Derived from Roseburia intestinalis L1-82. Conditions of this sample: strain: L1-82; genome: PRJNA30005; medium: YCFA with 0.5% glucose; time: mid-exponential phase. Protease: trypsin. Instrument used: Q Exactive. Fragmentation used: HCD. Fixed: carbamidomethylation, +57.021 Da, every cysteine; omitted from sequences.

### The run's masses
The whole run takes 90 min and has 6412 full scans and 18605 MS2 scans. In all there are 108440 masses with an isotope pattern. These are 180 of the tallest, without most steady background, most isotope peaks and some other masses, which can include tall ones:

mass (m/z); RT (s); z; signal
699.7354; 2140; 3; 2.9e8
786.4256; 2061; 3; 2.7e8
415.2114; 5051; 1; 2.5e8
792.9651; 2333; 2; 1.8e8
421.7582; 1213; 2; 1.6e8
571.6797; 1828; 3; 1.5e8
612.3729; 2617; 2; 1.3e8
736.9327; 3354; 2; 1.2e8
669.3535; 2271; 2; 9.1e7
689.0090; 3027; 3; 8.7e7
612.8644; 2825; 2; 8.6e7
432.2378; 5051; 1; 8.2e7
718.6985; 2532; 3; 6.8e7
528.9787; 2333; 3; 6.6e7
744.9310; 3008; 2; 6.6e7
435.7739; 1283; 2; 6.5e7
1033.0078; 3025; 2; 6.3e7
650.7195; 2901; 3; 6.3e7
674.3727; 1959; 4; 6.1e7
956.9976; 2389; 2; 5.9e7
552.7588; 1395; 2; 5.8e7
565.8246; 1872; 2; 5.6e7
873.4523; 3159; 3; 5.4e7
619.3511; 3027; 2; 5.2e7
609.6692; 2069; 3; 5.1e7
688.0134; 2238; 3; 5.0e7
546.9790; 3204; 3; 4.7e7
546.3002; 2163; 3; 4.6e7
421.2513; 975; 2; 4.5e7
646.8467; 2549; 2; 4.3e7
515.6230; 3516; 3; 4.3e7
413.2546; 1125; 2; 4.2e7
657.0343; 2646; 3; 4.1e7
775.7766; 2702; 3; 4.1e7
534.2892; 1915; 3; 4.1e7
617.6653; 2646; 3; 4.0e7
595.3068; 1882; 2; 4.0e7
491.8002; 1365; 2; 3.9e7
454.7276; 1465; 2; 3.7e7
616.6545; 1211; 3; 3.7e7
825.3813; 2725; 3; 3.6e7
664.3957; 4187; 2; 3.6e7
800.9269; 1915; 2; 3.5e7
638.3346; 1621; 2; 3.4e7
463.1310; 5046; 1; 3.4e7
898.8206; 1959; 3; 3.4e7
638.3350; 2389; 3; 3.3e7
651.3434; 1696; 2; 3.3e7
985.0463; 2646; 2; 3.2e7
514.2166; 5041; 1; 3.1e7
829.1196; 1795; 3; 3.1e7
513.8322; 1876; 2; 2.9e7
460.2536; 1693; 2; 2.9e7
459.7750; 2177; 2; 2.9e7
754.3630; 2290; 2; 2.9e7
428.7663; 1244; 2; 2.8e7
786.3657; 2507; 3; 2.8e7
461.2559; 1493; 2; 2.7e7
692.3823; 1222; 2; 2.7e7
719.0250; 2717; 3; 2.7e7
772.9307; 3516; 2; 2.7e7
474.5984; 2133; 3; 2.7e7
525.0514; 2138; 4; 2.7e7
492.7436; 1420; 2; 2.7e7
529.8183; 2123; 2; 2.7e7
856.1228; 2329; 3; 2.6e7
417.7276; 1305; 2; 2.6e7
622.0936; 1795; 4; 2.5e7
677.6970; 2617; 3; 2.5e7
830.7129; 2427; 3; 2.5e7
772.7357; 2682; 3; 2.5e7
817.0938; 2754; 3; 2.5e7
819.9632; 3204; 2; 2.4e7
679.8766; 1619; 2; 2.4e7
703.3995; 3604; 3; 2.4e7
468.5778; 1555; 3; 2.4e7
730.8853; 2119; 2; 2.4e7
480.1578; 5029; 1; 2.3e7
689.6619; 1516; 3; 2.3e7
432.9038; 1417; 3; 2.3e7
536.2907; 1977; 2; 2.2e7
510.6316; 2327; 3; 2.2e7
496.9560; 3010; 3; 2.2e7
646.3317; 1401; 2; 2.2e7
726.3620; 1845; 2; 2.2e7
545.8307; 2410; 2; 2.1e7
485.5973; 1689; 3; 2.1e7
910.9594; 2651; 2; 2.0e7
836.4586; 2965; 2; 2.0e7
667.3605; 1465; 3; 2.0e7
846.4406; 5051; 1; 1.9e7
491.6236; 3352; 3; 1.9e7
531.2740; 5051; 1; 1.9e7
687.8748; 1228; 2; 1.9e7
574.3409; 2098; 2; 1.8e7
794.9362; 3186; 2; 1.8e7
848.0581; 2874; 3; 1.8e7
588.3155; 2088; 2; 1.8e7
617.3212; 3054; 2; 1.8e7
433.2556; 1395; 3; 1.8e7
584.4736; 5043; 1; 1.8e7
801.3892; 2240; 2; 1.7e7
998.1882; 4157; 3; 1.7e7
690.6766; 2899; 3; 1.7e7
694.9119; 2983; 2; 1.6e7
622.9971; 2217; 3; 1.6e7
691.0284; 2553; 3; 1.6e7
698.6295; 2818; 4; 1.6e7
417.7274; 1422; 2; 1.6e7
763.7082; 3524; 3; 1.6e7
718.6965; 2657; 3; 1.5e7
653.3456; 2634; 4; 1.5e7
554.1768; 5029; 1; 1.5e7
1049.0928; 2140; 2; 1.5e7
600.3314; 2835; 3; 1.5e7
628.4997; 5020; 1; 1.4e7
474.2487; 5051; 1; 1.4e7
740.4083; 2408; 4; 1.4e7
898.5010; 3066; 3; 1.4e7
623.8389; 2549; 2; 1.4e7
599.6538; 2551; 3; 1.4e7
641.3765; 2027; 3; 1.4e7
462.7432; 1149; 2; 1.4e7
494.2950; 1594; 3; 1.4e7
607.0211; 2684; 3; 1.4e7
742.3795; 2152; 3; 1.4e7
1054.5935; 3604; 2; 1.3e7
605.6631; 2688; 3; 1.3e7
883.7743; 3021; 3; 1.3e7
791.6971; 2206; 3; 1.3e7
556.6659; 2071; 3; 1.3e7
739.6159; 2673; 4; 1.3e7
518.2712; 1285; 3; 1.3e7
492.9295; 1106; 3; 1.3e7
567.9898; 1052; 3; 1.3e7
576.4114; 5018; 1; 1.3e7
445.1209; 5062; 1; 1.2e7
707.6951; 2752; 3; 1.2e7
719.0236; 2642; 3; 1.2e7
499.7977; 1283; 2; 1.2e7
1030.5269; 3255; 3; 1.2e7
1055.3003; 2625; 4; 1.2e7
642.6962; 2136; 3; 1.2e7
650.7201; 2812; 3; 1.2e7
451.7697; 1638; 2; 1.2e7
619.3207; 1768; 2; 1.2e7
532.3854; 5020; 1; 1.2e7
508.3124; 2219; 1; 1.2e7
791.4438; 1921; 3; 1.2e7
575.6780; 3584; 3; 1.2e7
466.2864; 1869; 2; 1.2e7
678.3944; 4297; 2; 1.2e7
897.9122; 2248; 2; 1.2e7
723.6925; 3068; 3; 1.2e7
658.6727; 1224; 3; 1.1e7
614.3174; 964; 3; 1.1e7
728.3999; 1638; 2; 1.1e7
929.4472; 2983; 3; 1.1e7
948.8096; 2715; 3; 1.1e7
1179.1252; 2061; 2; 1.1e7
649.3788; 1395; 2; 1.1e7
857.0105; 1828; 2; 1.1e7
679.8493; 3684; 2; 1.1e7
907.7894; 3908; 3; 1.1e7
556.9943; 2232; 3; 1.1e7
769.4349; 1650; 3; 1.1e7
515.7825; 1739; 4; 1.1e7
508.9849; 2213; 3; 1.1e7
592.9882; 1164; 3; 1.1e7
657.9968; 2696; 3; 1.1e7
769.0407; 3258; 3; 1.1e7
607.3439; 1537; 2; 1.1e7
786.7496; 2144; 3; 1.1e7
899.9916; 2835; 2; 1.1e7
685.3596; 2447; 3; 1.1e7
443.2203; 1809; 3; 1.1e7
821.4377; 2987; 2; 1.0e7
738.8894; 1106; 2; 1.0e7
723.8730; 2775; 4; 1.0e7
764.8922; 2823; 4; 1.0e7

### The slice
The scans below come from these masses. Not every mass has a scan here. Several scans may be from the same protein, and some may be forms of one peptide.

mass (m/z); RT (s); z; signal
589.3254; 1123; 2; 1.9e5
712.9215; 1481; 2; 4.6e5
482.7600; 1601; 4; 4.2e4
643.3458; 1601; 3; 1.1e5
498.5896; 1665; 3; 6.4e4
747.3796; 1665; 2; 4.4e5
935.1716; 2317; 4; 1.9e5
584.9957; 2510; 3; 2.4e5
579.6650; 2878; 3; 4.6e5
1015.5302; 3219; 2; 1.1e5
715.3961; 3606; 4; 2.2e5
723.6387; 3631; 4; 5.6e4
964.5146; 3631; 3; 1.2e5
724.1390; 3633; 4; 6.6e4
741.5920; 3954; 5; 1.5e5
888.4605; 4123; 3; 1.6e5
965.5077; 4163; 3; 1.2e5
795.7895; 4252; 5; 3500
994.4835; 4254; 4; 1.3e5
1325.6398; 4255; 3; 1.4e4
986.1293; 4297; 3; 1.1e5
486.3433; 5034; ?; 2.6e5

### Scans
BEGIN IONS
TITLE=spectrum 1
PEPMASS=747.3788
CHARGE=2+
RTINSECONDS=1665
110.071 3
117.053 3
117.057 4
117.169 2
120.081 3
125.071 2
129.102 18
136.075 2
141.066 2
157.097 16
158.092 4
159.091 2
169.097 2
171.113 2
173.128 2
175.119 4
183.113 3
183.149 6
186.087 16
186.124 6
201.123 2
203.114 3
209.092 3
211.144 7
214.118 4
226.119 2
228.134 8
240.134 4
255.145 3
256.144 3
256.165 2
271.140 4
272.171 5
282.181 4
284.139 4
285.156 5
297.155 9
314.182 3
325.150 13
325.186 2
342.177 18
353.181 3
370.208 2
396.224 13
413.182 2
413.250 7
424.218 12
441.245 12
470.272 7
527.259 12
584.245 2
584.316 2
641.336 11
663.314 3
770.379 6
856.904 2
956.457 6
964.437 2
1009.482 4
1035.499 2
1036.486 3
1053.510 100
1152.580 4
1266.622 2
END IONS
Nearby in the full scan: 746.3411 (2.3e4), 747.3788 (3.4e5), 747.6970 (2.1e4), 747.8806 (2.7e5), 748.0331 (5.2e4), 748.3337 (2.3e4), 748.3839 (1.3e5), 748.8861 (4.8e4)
Fragment assignments:
  175.12 y1
  272.17 y2
  470.27 y4
  584.32 y5
  641.34 y6
  770.38 y7
  956.46 y8
  1053.51 y9
  527.26 y9^2
  1152.58 y10
  1266.62 y11
  157.10 b2
  228.13 b3
  342.18 b4
  441.25 b5
  158.09 y1-NH3
  255.15 y2-NH3
  1035.50 y9-H2O
  1036.49 y9-NH3
  325.15 b4-NH3
  424.22 b5-NH3
  129.10 a2
  314.18 a4
  413.25 a5
  171.11 internal VA
  186.09 internal AN
  186.12 internal NV-CO
  214.12 internal NV
  256.14 internal PW-CO
  284.14 internal PW
  285.16 internal VAN
  413.18 internal PWE
  584.25 internal PWEGN
  159.09 immonium W
Peptide call: GVANVPWEGNPTPR, 99%
Source protein: Dihydroorotate dehydrogenase (pyrD, C7G705)

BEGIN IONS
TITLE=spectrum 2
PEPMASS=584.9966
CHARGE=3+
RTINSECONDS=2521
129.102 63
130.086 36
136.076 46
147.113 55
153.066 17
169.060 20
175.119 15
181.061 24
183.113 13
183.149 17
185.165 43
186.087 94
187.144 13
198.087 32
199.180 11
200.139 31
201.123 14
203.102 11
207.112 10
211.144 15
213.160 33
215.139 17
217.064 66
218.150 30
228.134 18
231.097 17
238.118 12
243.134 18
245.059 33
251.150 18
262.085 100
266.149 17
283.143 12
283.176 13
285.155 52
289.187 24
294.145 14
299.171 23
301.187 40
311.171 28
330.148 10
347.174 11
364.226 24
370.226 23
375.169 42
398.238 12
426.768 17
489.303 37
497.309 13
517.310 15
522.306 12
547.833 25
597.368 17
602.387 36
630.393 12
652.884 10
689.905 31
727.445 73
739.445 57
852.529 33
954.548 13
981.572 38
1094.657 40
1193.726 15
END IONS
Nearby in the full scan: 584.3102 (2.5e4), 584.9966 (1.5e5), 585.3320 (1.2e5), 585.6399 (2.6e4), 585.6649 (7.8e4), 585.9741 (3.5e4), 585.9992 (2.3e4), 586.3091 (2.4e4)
Fragment assignments:
  147.11 y1
  218.15 y2
  289.19 y3
  489.30 y5
  602.39 y6
  739.45 y7
  370.23 y7^2
  852.53 y8
  426.77 y8^2
  981.57 y9
  1094.66 y10
  547.83 y10^2
  1193.73 y11
  597.37 y11^2
  689.91 y13^2
  262.09 b2
  375.17 b3
  129.10 y1-H2O
  130.09 y1-NH3
  200.14 y2-H2O
  201.12 y2-NH3
  652.88 y12-NH3^2
  198.09 b2-CH4SO
  245.06 b2-NH3
  311.17 b3-CH4SO
  347.17 a3
  185.17 internal VL-CO
  186.09 internal GQ
  213.16 internal VL
  215.14 internal LE-CO
  228.13 internal NI
  243.13 internal LE
  251.15 internal IH
  285.16 internal NIG
  299.17 internal IGQ
  398.24 internal IGQV
Peptide call: M[Oxidation]NIGQVLEIHLSLAAK, 99%
Source protein: DNA-directed RNA polymerase subunit beta (rpoB, C7GG93)

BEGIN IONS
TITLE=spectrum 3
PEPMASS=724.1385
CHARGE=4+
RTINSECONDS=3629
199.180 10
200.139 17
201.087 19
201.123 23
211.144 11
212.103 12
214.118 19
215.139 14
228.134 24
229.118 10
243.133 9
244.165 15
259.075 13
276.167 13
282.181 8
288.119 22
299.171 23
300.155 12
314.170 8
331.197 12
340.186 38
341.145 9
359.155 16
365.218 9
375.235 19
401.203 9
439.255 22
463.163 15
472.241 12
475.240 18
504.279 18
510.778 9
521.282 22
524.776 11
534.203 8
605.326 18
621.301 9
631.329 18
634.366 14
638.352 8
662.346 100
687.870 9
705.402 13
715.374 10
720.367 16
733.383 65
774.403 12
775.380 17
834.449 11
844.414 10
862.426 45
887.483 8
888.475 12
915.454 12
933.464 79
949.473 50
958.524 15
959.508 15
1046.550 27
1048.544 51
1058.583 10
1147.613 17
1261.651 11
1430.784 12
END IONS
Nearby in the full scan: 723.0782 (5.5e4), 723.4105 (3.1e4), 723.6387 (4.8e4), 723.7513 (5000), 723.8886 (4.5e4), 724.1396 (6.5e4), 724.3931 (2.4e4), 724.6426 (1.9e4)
Fragment assignments:
  276.17 y2
  375.24 y3
  504.28 y4
  605.33 y5
  662.35 y6
  733.38 y7
  862.43 y8
  933.46 y9
  1046.55 y10
  228.13 b2
  521.28 b5
  634.37 b6
  705.40 b7
  834.45 b8
  949.47 b9
  475.24 b9^2
  1048.54 b10
  524.78 b10^2
  1147.61 b11
  1261.65 b12
  631.33 b12^2
  687.87 b13^2
  715.37 y7-H2O
  844.41 y8-H2O
  915.45 y9-H2O
  200.14 a2
  201.09 internal AE
  201.12 internal VT
  214.12 internal VN
  215.14 internal EI-CO
  229.12 internal EV
  243.13 internal EI
  288.12 internal TGE
  299.17 internal NLA
  300.16 internal GEI
  314.17 internal LAE
  359.16 internal ATGE
  401.20 internal TGEI
Peptide call: INGHVLAEDVVNLATGEIIAEAGTEVTR via the M+2 peak, 99%
Source protein: DNA-directed RNA polymerase subunit beta (rpoB, C7GG93)

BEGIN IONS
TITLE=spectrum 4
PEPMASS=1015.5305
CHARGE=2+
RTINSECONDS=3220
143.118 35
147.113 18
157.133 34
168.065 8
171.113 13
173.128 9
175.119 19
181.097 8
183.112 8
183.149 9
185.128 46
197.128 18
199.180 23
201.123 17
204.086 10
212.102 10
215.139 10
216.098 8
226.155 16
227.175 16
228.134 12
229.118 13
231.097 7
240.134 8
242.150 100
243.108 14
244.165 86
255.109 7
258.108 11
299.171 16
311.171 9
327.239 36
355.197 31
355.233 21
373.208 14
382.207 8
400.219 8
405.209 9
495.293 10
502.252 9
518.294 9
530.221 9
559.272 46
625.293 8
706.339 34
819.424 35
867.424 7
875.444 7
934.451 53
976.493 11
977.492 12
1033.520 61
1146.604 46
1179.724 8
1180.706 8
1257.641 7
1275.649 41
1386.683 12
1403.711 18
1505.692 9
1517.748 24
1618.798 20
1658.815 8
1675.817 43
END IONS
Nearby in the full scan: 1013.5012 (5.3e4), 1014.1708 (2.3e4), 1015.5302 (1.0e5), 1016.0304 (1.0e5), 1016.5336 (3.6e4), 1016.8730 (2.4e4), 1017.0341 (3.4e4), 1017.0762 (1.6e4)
Fragment assignments:
  147.11 y1
  244.17 y2
  373.21 y3
  502.25 y4
  559.27 y5
  706.34 y6
  819.42 y7
  934.45 y8
  1033.52 y9
  1146.60 y10
  1275.65 y11
  1403.71 y12
  1517.75 y13
  1618.80 y14
  1675.82 y15
  185.13 b2
  242.15 b3
  355.23 b4
  226.16 y2-H2O
  355.20 y3-H2O
  1257.64 y11-H2O
  1386.68 y12-NH3
  495.29 b6-H2O
  867.42 b9-NH3
  157.13 a2
  327.24 a4
  143.12 internal LG-CO
  171.11 internal LG
  201.12 internal DL-CO
  216.10 internal TN
  228.13 internal GIG
  229.12 internal DL
  243.11 internal NQ
  258.11 internal QE
Peptide call: ALGIGTNQEIVDLFGEEPK, 99%
Source protein: DNA-directed RNA polymerase subunit beta (rpoB, C7GG93)

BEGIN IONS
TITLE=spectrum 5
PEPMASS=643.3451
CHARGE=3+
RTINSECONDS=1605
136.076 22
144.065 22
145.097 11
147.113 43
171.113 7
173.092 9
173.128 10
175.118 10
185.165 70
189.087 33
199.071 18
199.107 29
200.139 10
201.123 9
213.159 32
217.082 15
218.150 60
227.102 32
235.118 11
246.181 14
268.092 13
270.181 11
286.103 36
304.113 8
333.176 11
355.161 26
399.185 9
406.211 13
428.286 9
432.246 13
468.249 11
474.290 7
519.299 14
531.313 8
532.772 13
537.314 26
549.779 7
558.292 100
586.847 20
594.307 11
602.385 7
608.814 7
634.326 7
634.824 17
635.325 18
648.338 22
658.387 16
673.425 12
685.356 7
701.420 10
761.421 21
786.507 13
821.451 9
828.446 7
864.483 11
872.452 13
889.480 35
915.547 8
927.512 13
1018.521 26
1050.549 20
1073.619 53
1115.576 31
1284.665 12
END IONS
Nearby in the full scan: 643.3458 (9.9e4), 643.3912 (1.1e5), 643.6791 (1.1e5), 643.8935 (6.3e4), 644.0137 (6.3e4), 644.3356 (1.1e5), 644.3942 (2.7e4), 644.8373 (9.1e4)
Fragment assignments:
  147.11 y1
  218.15 y2
  333.18 y3
  432.25 y4
  531.31 y5
  701.42 y7
  864.48 y8
  1050.55 y10
  594.31 y11^2
  1284.67 y12
  217.08 b2
  304.11 b3
  468.25 b9^2
  532.77 b10^2
  200.14 y2-H2O
  201.12 y2-NH3
  199.07 b2-H2O
  286.10 b3-H2O
  399.19 b4-H2O
  189.09 a2
  428.29 internal SLKV
  136.08 immonium Y
Peptide call: DTSLKVPHGEYGIVVDAK, 99%
Source protein: DNA-directed RNA polymerase subunit beta (rpoB, C7GG93)
Apparently also in the isolation window: IVGTELAKDIVK (2+, m/z 643.39): b2 213.16, y2 246.18, b3 270.18, y4 474.29, y5 602.39, y6 673.43, y7 786.51, y8 915.55, b9 927.51, y10 1073.62

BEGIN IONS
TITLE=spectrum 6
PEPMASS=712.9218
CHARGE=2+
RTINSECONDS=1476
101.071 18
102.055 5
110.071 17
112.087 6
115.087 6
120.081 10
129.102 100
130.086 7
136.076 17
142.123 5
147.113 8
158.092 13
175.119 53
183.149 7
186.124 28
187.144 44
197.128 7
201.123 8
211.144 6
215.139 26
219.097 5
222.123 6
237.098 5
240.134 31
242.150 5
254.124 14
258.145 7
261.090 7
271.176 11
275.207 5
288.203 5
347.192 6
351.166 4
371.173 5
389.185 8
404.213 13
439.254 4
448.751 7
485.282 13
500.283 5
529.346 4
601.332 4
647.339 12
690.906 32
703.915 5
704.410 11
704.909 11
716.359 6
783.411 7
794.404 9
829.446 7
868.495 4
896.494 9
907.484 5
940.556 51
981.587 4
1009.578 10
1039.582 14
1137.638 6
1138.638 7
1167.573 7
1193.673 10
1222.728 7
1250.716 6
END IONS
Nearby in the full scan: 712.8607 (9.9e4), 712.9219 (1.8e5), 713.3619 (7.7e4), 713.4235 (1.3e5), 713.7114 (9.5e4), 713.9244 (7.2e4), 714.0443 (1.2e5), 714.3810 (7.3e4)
Fragment assignments:
  175.12 y1
  288.20 y2
  1009.58 b10
  1137.64 b11
  1250.72 b12
  158.09 y1-NH3
  271.18 y2-NH3
  129.10 a2
  981.59 a10
  1222.73 a12
  703.92 p-H2O^2
  704.41 p-NH3^2
  101.07 immonium Q
  112.09 immonium R-NH3
  704.91 p-NH3^2 isotope
  1138.64 b11 isotope
Peptide call: GVPISRDGKVQLR, 50%; else another sequence or form, 50%
Source protein: DNA-directed RNA polymerase subunit beta (rpoB, C7GG93), if the peptide is right
Apparently also in the isolation window: LTVYHEQTQPLIDYYKK (3+, m/z 713.71): y1 147.11, b2 215.14, y2 275.21, y4 601.33, y5 716.36, y6 829.45, y8 1039.58

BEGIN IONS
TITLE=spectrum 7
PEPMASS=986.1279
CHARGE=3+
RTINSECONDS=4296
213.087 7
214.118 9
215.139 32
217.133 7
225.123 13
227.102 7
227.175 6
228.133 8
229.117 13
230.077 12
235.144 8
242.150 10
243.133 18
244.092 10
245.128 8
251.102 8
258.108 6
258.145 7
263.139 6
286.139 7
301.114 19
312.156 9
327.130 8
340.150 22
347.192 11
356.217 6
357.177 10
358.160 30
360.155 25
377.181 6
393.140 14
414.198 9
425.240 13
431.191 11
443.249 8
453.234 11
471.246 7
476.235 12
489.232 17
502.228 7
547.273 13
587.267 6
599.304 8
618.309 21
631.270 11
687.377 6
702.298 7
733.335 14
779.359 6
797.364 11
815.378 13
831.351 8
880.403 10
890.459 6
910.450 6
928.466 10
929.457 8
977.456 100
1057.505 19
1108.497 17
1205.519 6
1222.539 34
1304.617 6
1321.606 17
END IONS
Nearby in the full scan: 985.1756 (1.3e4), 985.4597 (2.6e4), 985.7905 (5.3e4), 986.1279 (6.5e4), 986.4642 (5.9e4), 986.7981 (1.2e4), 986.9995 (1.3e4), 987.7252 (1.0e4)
Fragment assignments:
  347.19 y3
  476.24 y4
  547.27 y5
  618.31 y6
  733.34 y7
  880.40 y8
  977.46 y9
  489.23 y9^2
  1108.50 y10
  1222.54 y11
  1321.61 y12
  243.13 b2
  358.16 b3
  471.25 b4
  599.30 b5
  815.38 b7
  928.47 b8
  1057.51 b9
  258.15 y2-H2O
  1205.52 y11-NH3
  225.12 b2-H2O
  340.15 b3-H2O
  453.23 b4-H2O
  797.36 b7-H2O
  910.45 b8-H2O
  215.14 a2
  443.25 a4
  214.12 internal VN
  217.13 internal PF-CO
  229.12 internal ID
  230.08 internal ND
  235.14 internal YV-CO
  242.15 internal IQ
  244.09 internal QD
  245.13 internal PF
  258.11 internal DAA
  263.14 internal YV
  301.11 internal AND
  356.22 internal LEL
  357.18 internal DIQ
  360.16 internal PFD
  377.18 internal YVN
  393.14 internal NDY
  414.20 internal LAND
  431.19 internal PFDA
  502.23 internal PFDAA
  631.27 internal PFDAAE
Peptide call: EIDIQDTLELANDYVNMPFDAAEAEK via the M+2 peak, 80%; else EIDIQDTLELAN[Deamidated]DYVNMPFDAAEAEK via the M+1 peak, 15%
Source protein: DNA-directed RNA polymerase subunit beta (rpoB, C7GG93)

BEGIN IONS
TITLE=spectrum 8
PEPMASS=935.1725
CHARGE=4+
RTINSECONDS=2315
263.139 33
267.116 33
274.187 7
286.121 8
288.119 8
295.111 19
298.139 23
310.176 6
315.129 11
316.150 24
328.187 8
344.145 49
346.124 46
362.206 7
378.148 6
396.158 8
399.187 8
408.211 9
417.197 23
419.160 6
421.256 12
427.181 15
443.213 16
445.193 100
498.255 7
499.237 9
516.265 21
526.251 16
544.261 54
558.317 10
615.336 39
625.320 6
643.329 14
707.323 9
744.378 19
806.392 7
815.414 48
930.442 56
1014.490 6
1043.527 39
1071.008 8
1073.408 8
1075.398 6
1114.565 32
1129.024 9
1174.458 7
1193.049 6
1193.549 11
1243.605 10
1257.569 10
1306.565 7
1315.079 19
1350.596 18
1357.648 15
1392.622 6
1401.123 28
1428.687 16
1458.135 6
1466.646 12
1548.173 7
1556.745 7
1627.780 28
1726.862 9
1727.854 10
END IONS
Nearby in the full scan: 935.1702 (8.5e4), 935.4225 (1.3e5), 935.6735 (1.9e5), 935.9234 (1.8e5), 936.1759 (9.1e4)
Fragment assignments:
  274.19 y2
  421.26 y3
  558.32 y4
  615.34 y5
  744.38 y6
  815.41 y7
  408.21 y7^2
  930.44 y8
  1043.53 y9
  1114.57 y10
  1243.61 y11
  1357.65 y12
  1428.69 y13
  1556.75 y14
  1627.78 y15
  1726.86 y16
  1071.01 y19^2
  1193.05 y21^2
  1257.57 y22^2
  1315.08 y23^2
  1350.60 y24^2
  1401.12 y25^2
  1466.65 y26^2
  1548.17 y27^2
  316.15 b3
  445.19 b4
  544.26 b5
  643.33 b6
  806.39 b7
  1306.57 y23-NH3^2
  1392.62 y25-NH3^2
  1458.14 y26-NH3^2
  298.14 b3-H2O
  427.18 b4-H2O
  526.25 b5-H2O
  625.32 b6-H2O
  417.20 a4
  516.27 a5
  263.14 internal VY
  267.12 internal YM-CO
  288.12 internal TAD
  295.11 internal YM
  310.18 internal EVV-H2O
  315.13 internal ANE
  328.19 internal EVV
  344.15 internal DEV
  346.12 internal TDE
  362.21 internal VVY
  378.15 internal YMT-H2O
  396.16 internal YMT
  419.16 internal MTAD
  443.21 internal DEVV
  1193.55 y21^2 isotope
  1727.85 y16 isotope
Peptide call: VTDEVVYMTADEEDNYHVAQANEALDAEGHFVR, 99%
Source protein: DNA-directed RNA polymerase subunit beta (rpoB, C7GG93)

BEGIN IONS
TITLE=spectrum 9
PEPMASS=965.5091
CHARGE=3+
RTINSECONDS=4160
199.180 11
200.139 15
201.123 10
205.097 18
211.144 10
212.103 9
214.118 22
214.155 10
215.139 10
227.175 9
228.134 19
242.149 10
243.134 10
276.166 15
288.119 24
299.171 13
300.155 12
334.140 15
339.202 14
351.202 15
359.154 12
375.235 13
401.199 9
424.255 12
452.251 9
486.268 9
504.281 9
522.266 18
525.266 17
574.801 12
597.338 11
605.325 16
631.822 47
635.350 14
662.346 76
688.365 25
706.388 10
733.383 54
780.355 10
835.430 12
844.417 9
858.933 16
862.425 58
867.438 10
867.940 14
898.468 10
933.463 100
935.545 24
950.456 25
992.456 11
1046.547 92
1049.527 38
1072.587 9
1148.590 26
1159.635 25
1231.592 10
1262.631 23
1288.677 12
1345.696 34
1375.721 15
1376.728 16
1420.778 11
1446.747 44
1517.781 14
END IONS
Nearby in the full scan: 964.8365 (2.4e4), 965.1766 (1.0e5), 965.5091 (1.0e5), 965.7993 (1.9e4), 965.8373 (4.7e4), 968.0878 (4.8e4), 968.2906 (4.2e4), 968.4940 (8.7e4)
Fragment assignments:
  276.17 y2
  375.24 y3
  504.28 y4
  605.33 y5
  662.35 y6
  733.38 y7
  862.43 y8
  933.46 y9
  1046.55 y10
  1159.64 y11
  1288.68 y12
  1345.70 y13
  1517.78 y15
  212.10 b4^2
  522.27 b5
  635.35 b6
  706.39 b7
  835.43 b8
  950.46 b9
  1049.53 b10
  525.27 b10^2
  1148.59 b11
  574.80 b11^2
  1262.63 b12
  631.82 b12^2
  1375.72 b13
  688.37 b13^2
  1446.75 b14
  867.44 b17^2
  486.27 y4-H2O
  844.42 y8-H2O
  858.93 b17-NH3^2
  201.12 a2
  199.18 internal II-CO
  200.14 internal NL-CO
  214.12 internal VN
  215.14 internal EI-CO
  227.18 internal II
  228.13 internal NL
  243.13 internal EI
  288.12 internal TGE
  299.17 internal NLA
  300.16 internal GEI
  359.15 internal ATGE
  867.94 b17^2 isotope
  1376.73 b13 isotope
Peptide call: IN[Deamidated]GHVLAEDVVNLATGEIIAEAGTEVTR via the M+2 peak, 90%
Source protein: DNA-directed RNA polymerase subunit beta (rpoB, C7GG93)

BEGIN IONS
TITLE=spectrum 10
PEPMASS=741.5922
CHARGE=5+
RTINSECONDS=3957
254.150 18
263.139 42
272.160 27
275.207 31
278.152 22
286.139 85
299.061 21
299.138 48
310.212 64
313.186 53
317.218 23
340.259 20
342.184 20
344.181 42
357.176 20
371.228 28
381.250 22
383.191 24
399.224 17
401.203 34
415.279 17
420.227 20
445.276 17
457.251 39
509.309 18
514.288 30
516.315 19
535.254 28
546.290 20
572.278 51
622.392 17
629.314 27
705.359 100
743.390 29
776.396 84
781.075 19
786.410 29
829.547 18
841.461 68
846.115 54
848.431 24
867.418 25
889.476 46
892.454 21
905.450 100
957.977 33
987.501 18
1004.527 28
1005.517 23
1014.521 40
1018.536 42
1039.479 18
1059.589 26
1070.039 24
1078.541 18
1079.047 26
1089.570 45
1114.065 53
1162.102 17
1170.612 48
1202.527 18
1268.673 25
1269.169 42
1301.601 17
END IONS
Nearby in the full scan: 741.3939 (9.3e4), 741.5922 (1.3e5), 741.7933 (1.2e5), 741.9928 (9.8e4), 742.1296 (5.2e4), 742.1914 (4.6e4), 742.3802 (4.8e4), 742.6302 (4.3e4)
Fragment assignments:
  275.21 y2
  829.55 y7
  415.28 y7^2
  1059.59 y9
  892.45 y15^2
  957.98 y16^2
  1014.52 y17^2
  1078.54 y18^2
  1114.07 y19^2
  1170.61 y20^2
  1268.67 y22^2
  846.12 y22^3
  286.14 b3
  399.22 b4
  629.31 b6
  841.46 b8
  1004.53 b9
  1005.52 y17-H2O^2
  1070.04 y18-NH3^2
  1162.10 y20-NH3^2
  371.23 a4
  254.15 internal GIT-H2O
  272.16 internal GIT
  310.21 internal PVL
  313.19 internal LAQ
  344.18 internal ITE
  381.25 internal PVLA
  401.20 internal GITE
  509.31 internal PVLAQ
  622.39 internal PVLAQL
  1079.05 y18^2 isotope
  1269.17 y22^2 isotope
Peptide call: DLGITELVYYPVLAQLMEEHTDIDDLKEAIKK via the M+1 peak, 90%
Source protein: DNA-directed RNA polymerase subunit beta (rpoB, C7GG93)

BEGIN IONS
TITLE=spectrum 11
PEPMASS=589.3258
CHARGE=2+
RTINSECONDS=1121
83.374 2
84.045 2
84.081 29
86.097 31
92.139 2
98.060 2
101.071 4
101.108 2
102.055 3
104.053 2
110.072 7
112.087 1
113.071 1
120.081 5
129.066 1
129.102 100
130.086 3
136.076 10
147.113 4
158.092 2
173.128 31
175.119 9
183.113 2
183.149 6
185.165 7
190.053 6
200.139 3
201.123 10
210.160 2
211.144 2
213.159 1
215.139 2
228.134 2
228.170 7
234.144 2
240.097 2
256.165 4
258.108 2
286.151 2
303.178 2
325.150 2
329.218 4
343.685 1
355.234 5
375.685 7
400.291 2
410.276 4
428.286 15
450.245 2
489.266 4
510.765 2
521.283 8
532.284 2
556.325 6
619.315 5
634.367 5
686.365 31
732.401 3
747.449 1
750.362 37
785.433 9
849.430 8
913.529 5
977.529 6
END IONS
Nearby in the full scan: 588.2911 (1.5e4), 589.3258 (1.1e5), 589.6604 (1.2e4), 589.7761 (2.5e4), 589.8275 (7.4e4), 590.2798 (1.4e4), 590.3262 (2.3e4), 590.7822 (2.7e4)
Fragment assignments:
  175.12 y1
  303.18 y3
  750.36 y7
  375.69 y7^2
  849.43 y8
  329.22 b3
  428.29 b4
  158.09 y1-NH3
  286.15 y3-NH3
  343.69 y7-CH4SO^2
  410.28 b4-H2O
  101.11 a1
  400.29 a4
  84.08 immonium K-NH3
  86.10 immonium L/I
  104.05 immonium M
  112.09 immonium R-NH3
Peptide call: KISVGDKM[Oxidation]AGR, 90%
Source protein: DNA-directed RNA polymerase subunit beta (rpoB, C7GG93)
Apparently also in the isolation window: LVKEHNNANIIAFGAR (3+, m/z 589.66): b2 213.16, y4 450.25, y5 521.28, y6 634.37, y7 747.45

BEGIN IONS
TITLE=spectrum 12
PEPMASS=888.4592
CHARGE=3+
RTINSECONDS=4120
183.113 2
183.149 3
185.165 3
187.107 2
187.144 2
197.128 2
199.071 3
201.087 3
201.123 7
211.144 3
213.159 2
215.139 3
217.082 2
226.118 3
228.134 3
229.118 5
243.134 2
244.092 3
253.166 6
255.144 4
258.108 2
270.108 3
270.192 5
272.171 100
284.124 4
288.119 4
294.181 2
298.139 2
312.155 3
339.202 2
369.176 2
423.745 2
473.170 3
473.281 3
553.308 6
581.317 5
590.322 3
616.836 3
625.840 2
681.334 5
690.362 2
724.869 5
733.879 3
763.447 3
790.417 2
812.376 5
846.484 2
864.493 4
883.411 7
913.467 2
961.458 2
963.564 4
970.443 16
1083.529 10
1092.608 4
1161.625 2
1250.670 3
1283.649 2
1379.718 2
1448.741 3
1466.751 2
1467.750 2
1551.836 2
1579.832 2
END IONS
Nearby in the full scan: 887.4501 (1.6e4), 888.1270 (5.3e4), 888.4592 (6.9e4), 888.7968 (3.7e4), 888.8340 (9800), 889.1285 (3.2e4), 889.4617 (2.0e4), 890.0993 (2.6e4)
Fragment assignments:
  272.17 y2
  681.33 y5
  812.38 y6
  883.41 y7
  970.44 y8
  1083.53 y9
  1283.65 y11
  270.19 b2
  553.31 b5
  763.45 b7
  864.49 b8
  963.56 b9
  1092.61 b10
  590.32 b11^2
  1250.67 b12
  625.84 b12^2
  1379.72 b13
  690.36 b13^2
  1466.75 b14
  733.88 b14^2
  1579.83 b15
  790.42 b15^2
  255.14 y2-NH3
  253.17 b2-NH3
  846.48 b8-H2O
  423.75 b8-H2O^2
  473.28 b9-H2O^2
  1161.63 b11-H2O
  581.32 b11-H2O^2
  616.84 b12-H2O^2
  1448.74 b14-H2O
  724.87 b14-H2O^2
  1551.84 a15
  183.11 internal TV-H2O
  183.15 internal PL-CO
  187.14 internal LT-CO
  197.13 internal LT-H2O
  199.07 internal ES-H2O
  201.09 internal AE
  201.12 internal TV
  211.14 internal PL
  215.14 internal LT
  217.08 internal ES
  229.12 internal VE
  270.11 internal ESA-H2O
  284.12 internal PGE
  288.12 internal ESA
  1467.75 b14 isotope
Peptide call: IRPGEPLTVESAESLISAMFFDPR via the M+1 peak, 99%
Source protein: DNA-directed RNA polymerase subunit beta (rpoB, C7GG93)

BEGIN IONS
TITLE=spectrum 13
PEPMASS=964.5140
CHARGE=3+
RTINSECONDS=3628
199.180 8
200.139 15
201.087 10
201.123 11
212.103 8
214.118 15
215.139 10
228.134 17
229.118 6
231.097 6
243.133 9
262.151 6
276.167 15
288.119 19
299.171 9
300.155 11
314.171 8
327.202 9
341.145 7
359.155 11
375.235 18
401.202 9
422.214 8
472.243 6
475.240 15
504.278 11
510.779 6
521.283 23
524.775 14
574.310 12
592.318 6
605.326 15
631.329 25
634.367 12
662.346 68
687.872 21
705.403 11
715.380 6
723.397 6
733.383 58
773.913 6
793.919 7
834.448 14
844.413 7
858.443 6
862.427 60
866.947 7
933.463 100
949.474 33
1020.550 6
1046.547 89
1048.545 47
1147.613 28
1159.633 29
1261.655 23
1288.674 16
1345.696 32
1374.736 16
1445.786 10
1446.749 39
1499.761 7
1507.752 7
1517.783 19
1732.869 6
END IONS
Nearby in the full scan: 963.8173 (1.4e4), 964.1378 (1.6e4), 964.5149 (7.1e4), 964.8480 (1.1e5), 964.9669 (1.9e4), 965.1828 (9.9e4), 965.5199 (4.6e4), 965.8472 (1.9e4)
Fragment assignments:
  276.17 y2
  375.24 y3
  504.28 y4
  605.33 y5
  662.35 y6
  733.38 y7
  862.43 y8
  933.46 y9
  1046.55 y10
  1159.63 y11
  1288.67 y12
  1345.70 y13
  1446.75 y14
  1517.78 y15
  228.13 b2
  422.21 b4
  521.28 b5
  634.37 b6
  705.40 b7
  834.45 b8
  949.47 b9
  475.24 b9^2
  1048.55 b10
  524.78 b10^2
  1147.61 b11
  574.31 b11^2
  1261.66 b12
  631.33 b12^2
  1374.74 b13
  687.87 b13^2
  1445.79 b14
  723.40 b14^2
  773.91 b15^2
  866.95 b17^2
  715.38 y7-H2O
  844.41 y8-H2O
  1499.76 y15-H2O
  793.92 b16-NH3^2
  200.14 a2
  1020.55 a10
  201.09 internal AE
  201.12 internal VT
  214.12 internal VN
  215.14 internal EI-CO
  229.12 internal EV
  231.10 internal TE
  243.13 internal EI
  288.12 internal TGE
  299.17 internal NLA
  300.16 internal GEI
  314.17 internal LAE
  327.20 internal VNL
  359.16 internal ATGE
  401.20 internal TGEI
Peptide call: INGHVLAEDVVNLATGEIIAEAGTEVTR, 99%
Source protein: DNA-directed RNA polymerase subunit beta (rpoB, C7GG93)

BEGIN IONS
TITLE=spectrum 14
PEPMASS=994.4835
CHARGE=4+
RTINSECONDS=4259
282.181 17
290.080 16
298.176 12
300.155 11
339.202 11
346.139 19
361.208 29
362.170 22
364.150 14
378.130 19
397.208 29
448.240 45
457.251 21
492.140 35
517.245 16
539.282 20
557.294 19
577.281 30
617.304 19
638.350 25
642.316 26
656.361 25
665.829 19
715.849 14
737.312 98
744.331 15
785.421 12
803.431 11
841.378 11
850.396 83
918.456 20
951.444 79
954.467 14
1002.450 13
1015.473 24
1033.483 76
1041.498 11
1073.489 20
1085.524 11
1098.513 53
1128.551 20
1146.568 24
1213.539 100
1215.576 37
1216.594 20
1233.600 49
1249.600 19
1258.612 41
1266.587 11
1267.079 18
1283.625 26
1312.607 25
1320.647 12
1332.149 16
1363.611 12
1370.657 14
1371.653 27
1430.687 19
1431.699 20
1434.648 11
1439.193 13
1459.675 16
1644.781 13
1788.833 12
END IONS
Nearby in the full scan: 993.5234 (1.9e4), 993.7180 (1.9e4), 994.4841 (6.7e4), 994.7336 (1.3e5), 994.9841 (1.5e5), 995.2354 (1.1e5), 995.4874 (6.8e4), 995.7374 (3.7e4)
Fragment assignments:
  361.21 y3
  448.24 y4
  577.28 y5
  737.31 y6
  850.40 y7
  951.44 y8
  1098.51 y9
  1213.54 y10
  1312.61 y11
  1459.68 y12
  1788.83 y15
  1266.59 y22^2
  1371.65 y24^2
  300.16 b3
  557.29 b5
  656.36 b6
  803.43 b7
  918.46 b8
  1033.48 b9
  517.25 b9^2
  1146.57 b10
  1233.60 b11
  617.30 b11^2
  665.83 b12^2
  1258.61 b23^2
  1332.15 b24^2
  1439.19 b26^2
  539.28 b5-H2O
  638.35 b6-H2O
  785.42 b7-H2O
  1015.47 b9-H2O
  1128.55 b10-H2O
  1085.52 b20-NH3^2
  1249.60 b23-H2O^2
  1430.69 b26-NH3^2
  282.18 internal PIA
  290.08 internal CE
  298.18 internal ISP
  346.14 internal DFT-H2O
  362.17 internal VFD
  364.15 internal DFT
  378.13 internal FDD
  397.21 internal PIAD
  492.14 internal CESD
  1267.08 y22^2 isotope
Peptide call: EGLKEVFDDISPIADYSGHLSLEFVDFTLCESDVK, 99%
Source protein: DNA-directed RNA polymerase subunit beta (rpoB, C7GG93)

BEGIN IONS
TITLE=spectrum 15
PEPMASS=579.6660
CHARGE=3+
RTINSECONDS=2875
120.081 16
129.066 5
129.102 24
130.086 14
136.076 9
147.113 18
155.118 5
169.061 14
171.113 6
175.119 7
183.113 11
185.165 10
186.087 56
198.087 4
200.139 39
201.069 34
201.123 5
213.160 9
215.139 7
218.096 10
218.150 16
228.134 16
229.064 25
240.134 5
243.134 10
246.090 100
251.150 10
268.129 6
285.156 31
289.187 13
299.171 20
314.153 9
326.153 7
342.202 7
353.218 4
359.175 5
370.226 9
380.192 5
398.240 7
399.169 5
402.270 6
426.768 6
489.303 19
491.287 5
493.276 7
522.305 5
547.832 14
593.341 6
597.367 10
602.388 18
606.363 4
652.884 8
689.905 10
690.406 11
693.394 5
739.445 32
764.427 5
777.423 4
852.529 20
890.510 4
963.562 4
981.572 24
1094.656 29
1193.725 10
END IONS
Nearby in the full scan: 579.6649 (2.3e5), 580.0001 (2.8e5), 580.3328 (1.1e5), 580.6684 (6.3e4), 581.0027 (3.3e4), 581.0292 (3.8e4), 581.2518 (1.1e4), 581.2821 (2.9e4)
Against scan 2, the neutral mass is about 15.99 Da lighter. Recurring here: scan 2's y8, y8^2, y9, y10, y10^2, y11, y11^2 and y13^2. Moved by the same mass: scan 2's b2 to 246.09, b3 to 359.18.
Fragment assignments:
  147.11 y1
  218.15 y2
  289.19 y3
  402.27 y4
  489.30 y5
  602.39 y6
  739.45 y7
  370.23 y7^2
  852.53 y8
  426.77 y8^2
  981.57 y9
  491.29 y9^2
  1094.66 y10
  547.83 y10^2
  1193.73 y11
  597.37 y11^2
  689.91 y13^2
  246.09 b2
  359.18 b3
  129.10 y1-H2O
  130.09 y1-NH3
  200.14 y2-H2O
  201.12 y2-NH3
  963.56 y9-H2O
  652.88 y12-NH3^2
  229.06 b2-NH3
  399.17 b4-NH3
  218.10 a2
  171.11 internal IG
  185.17 internal VL-CO
  186.09 internal GQ
  213.16 internal VL
  215.14 internal LE-CO
  228.13 internal NI
  243.13 internal LE
  251.15 internal IH
  285.16 internal NIG
  299.17 internal IGQ
  342.20 internal VLE
  380.19 internal EIH
  398.24 internal IGQV
  493.28 internal LEIH
  690.41 y13^2 isotope
Peptide call: MNIGQVLEIHLSLAAK, 99%
Source protein: DNA-directed RNA polymerase subunit beta (rpoB, C7GG93)

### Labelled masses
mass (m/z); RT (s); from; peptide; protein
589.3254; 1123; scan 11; KISVGDKM[Oxidation]AGR; rpoB
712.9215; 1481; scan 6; GVPISRDGKVQLR (only a guess); rpoB, if the peptide is right
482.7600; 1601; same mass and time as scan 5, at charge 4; DTSLKVPHGEYGIVVDAK; rpoB
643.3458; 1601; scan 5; DTSLKVPHGEYGIVVDAK; rpoB
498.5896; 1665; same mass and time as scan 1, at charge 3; GVANVPWEGNPTPR; pyrD
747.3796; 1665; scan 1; GVANVPWEGNPTPR; pyrD
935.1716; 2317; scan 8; VTDEVVYMTADEEDNYHVAQANEALDAEGHFVR; rpoB
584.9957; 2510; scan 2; M[Oxidation]NIGQVLEIHLSLAAK; rpoB
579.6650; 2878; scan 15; MNIGQVLEIHLSLAAK; rpoB
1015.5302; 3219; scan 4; ALGIGTNQEIVDLFGEEPK; rpoB
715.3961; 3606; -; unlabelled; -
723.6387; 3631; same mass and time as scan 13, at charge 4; INGHVLAEDVVNLATGEIIAEAGTEVTR; rpoB
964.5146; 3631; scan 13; INGHVLAEDVVNLATGEIIAEAGTEVTR; rpoB
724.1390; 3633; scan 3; INGHVLAEDVVNLATGEIIAEAGTEVTR via the M+2 peak; rpoB
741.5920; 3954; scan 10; DLGITELVYYPVLAQLMEEHTDIDDLKEAIKK via the M+1 peak; rpoB
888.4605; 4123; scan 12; IRPGEPLTVESAESLISAMFFDPR via the M+1 peak; rpoB
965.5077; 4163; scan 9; IN[Deamidated]GHVLAEDVVNLATGEIIAEAGTEVTR via the M+2 peak; rpoB
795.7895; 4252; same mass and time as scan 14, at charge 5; EGLKEVFDDISPIADYSGHLSLEFVDFTLCESDVK; rpoB
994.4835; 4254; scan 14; EGLKEVFDDISPIADYSGHLSLEFVDFTLCESDVK; rpoB
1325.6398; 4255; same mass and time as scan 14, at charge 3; EGLKEVFDDISPIADYSGHLSLEFVDFTLCESDVK; rpoB
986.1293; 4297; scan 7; EIDIQDTLELANDYVNMPFDAAEAEK via the M+2 peak (uncertain); rpoB
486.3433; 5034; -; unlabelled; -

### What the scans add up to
- Scans 2, 3, 4, 5, 7, 8, 9, 10, 11, 12, 13, 14 and 15: 10 peptides of DNA-directed RNA polymerase subunit beta (rpoB, C7GG93). These scans cover residues 45-79, 202-220, 244-267, 289-316, 359-390, 584-616, 893-910, 937-947, 985-1000 and 1016-1041 of its 1298 residues. Scan 6 may belong here too.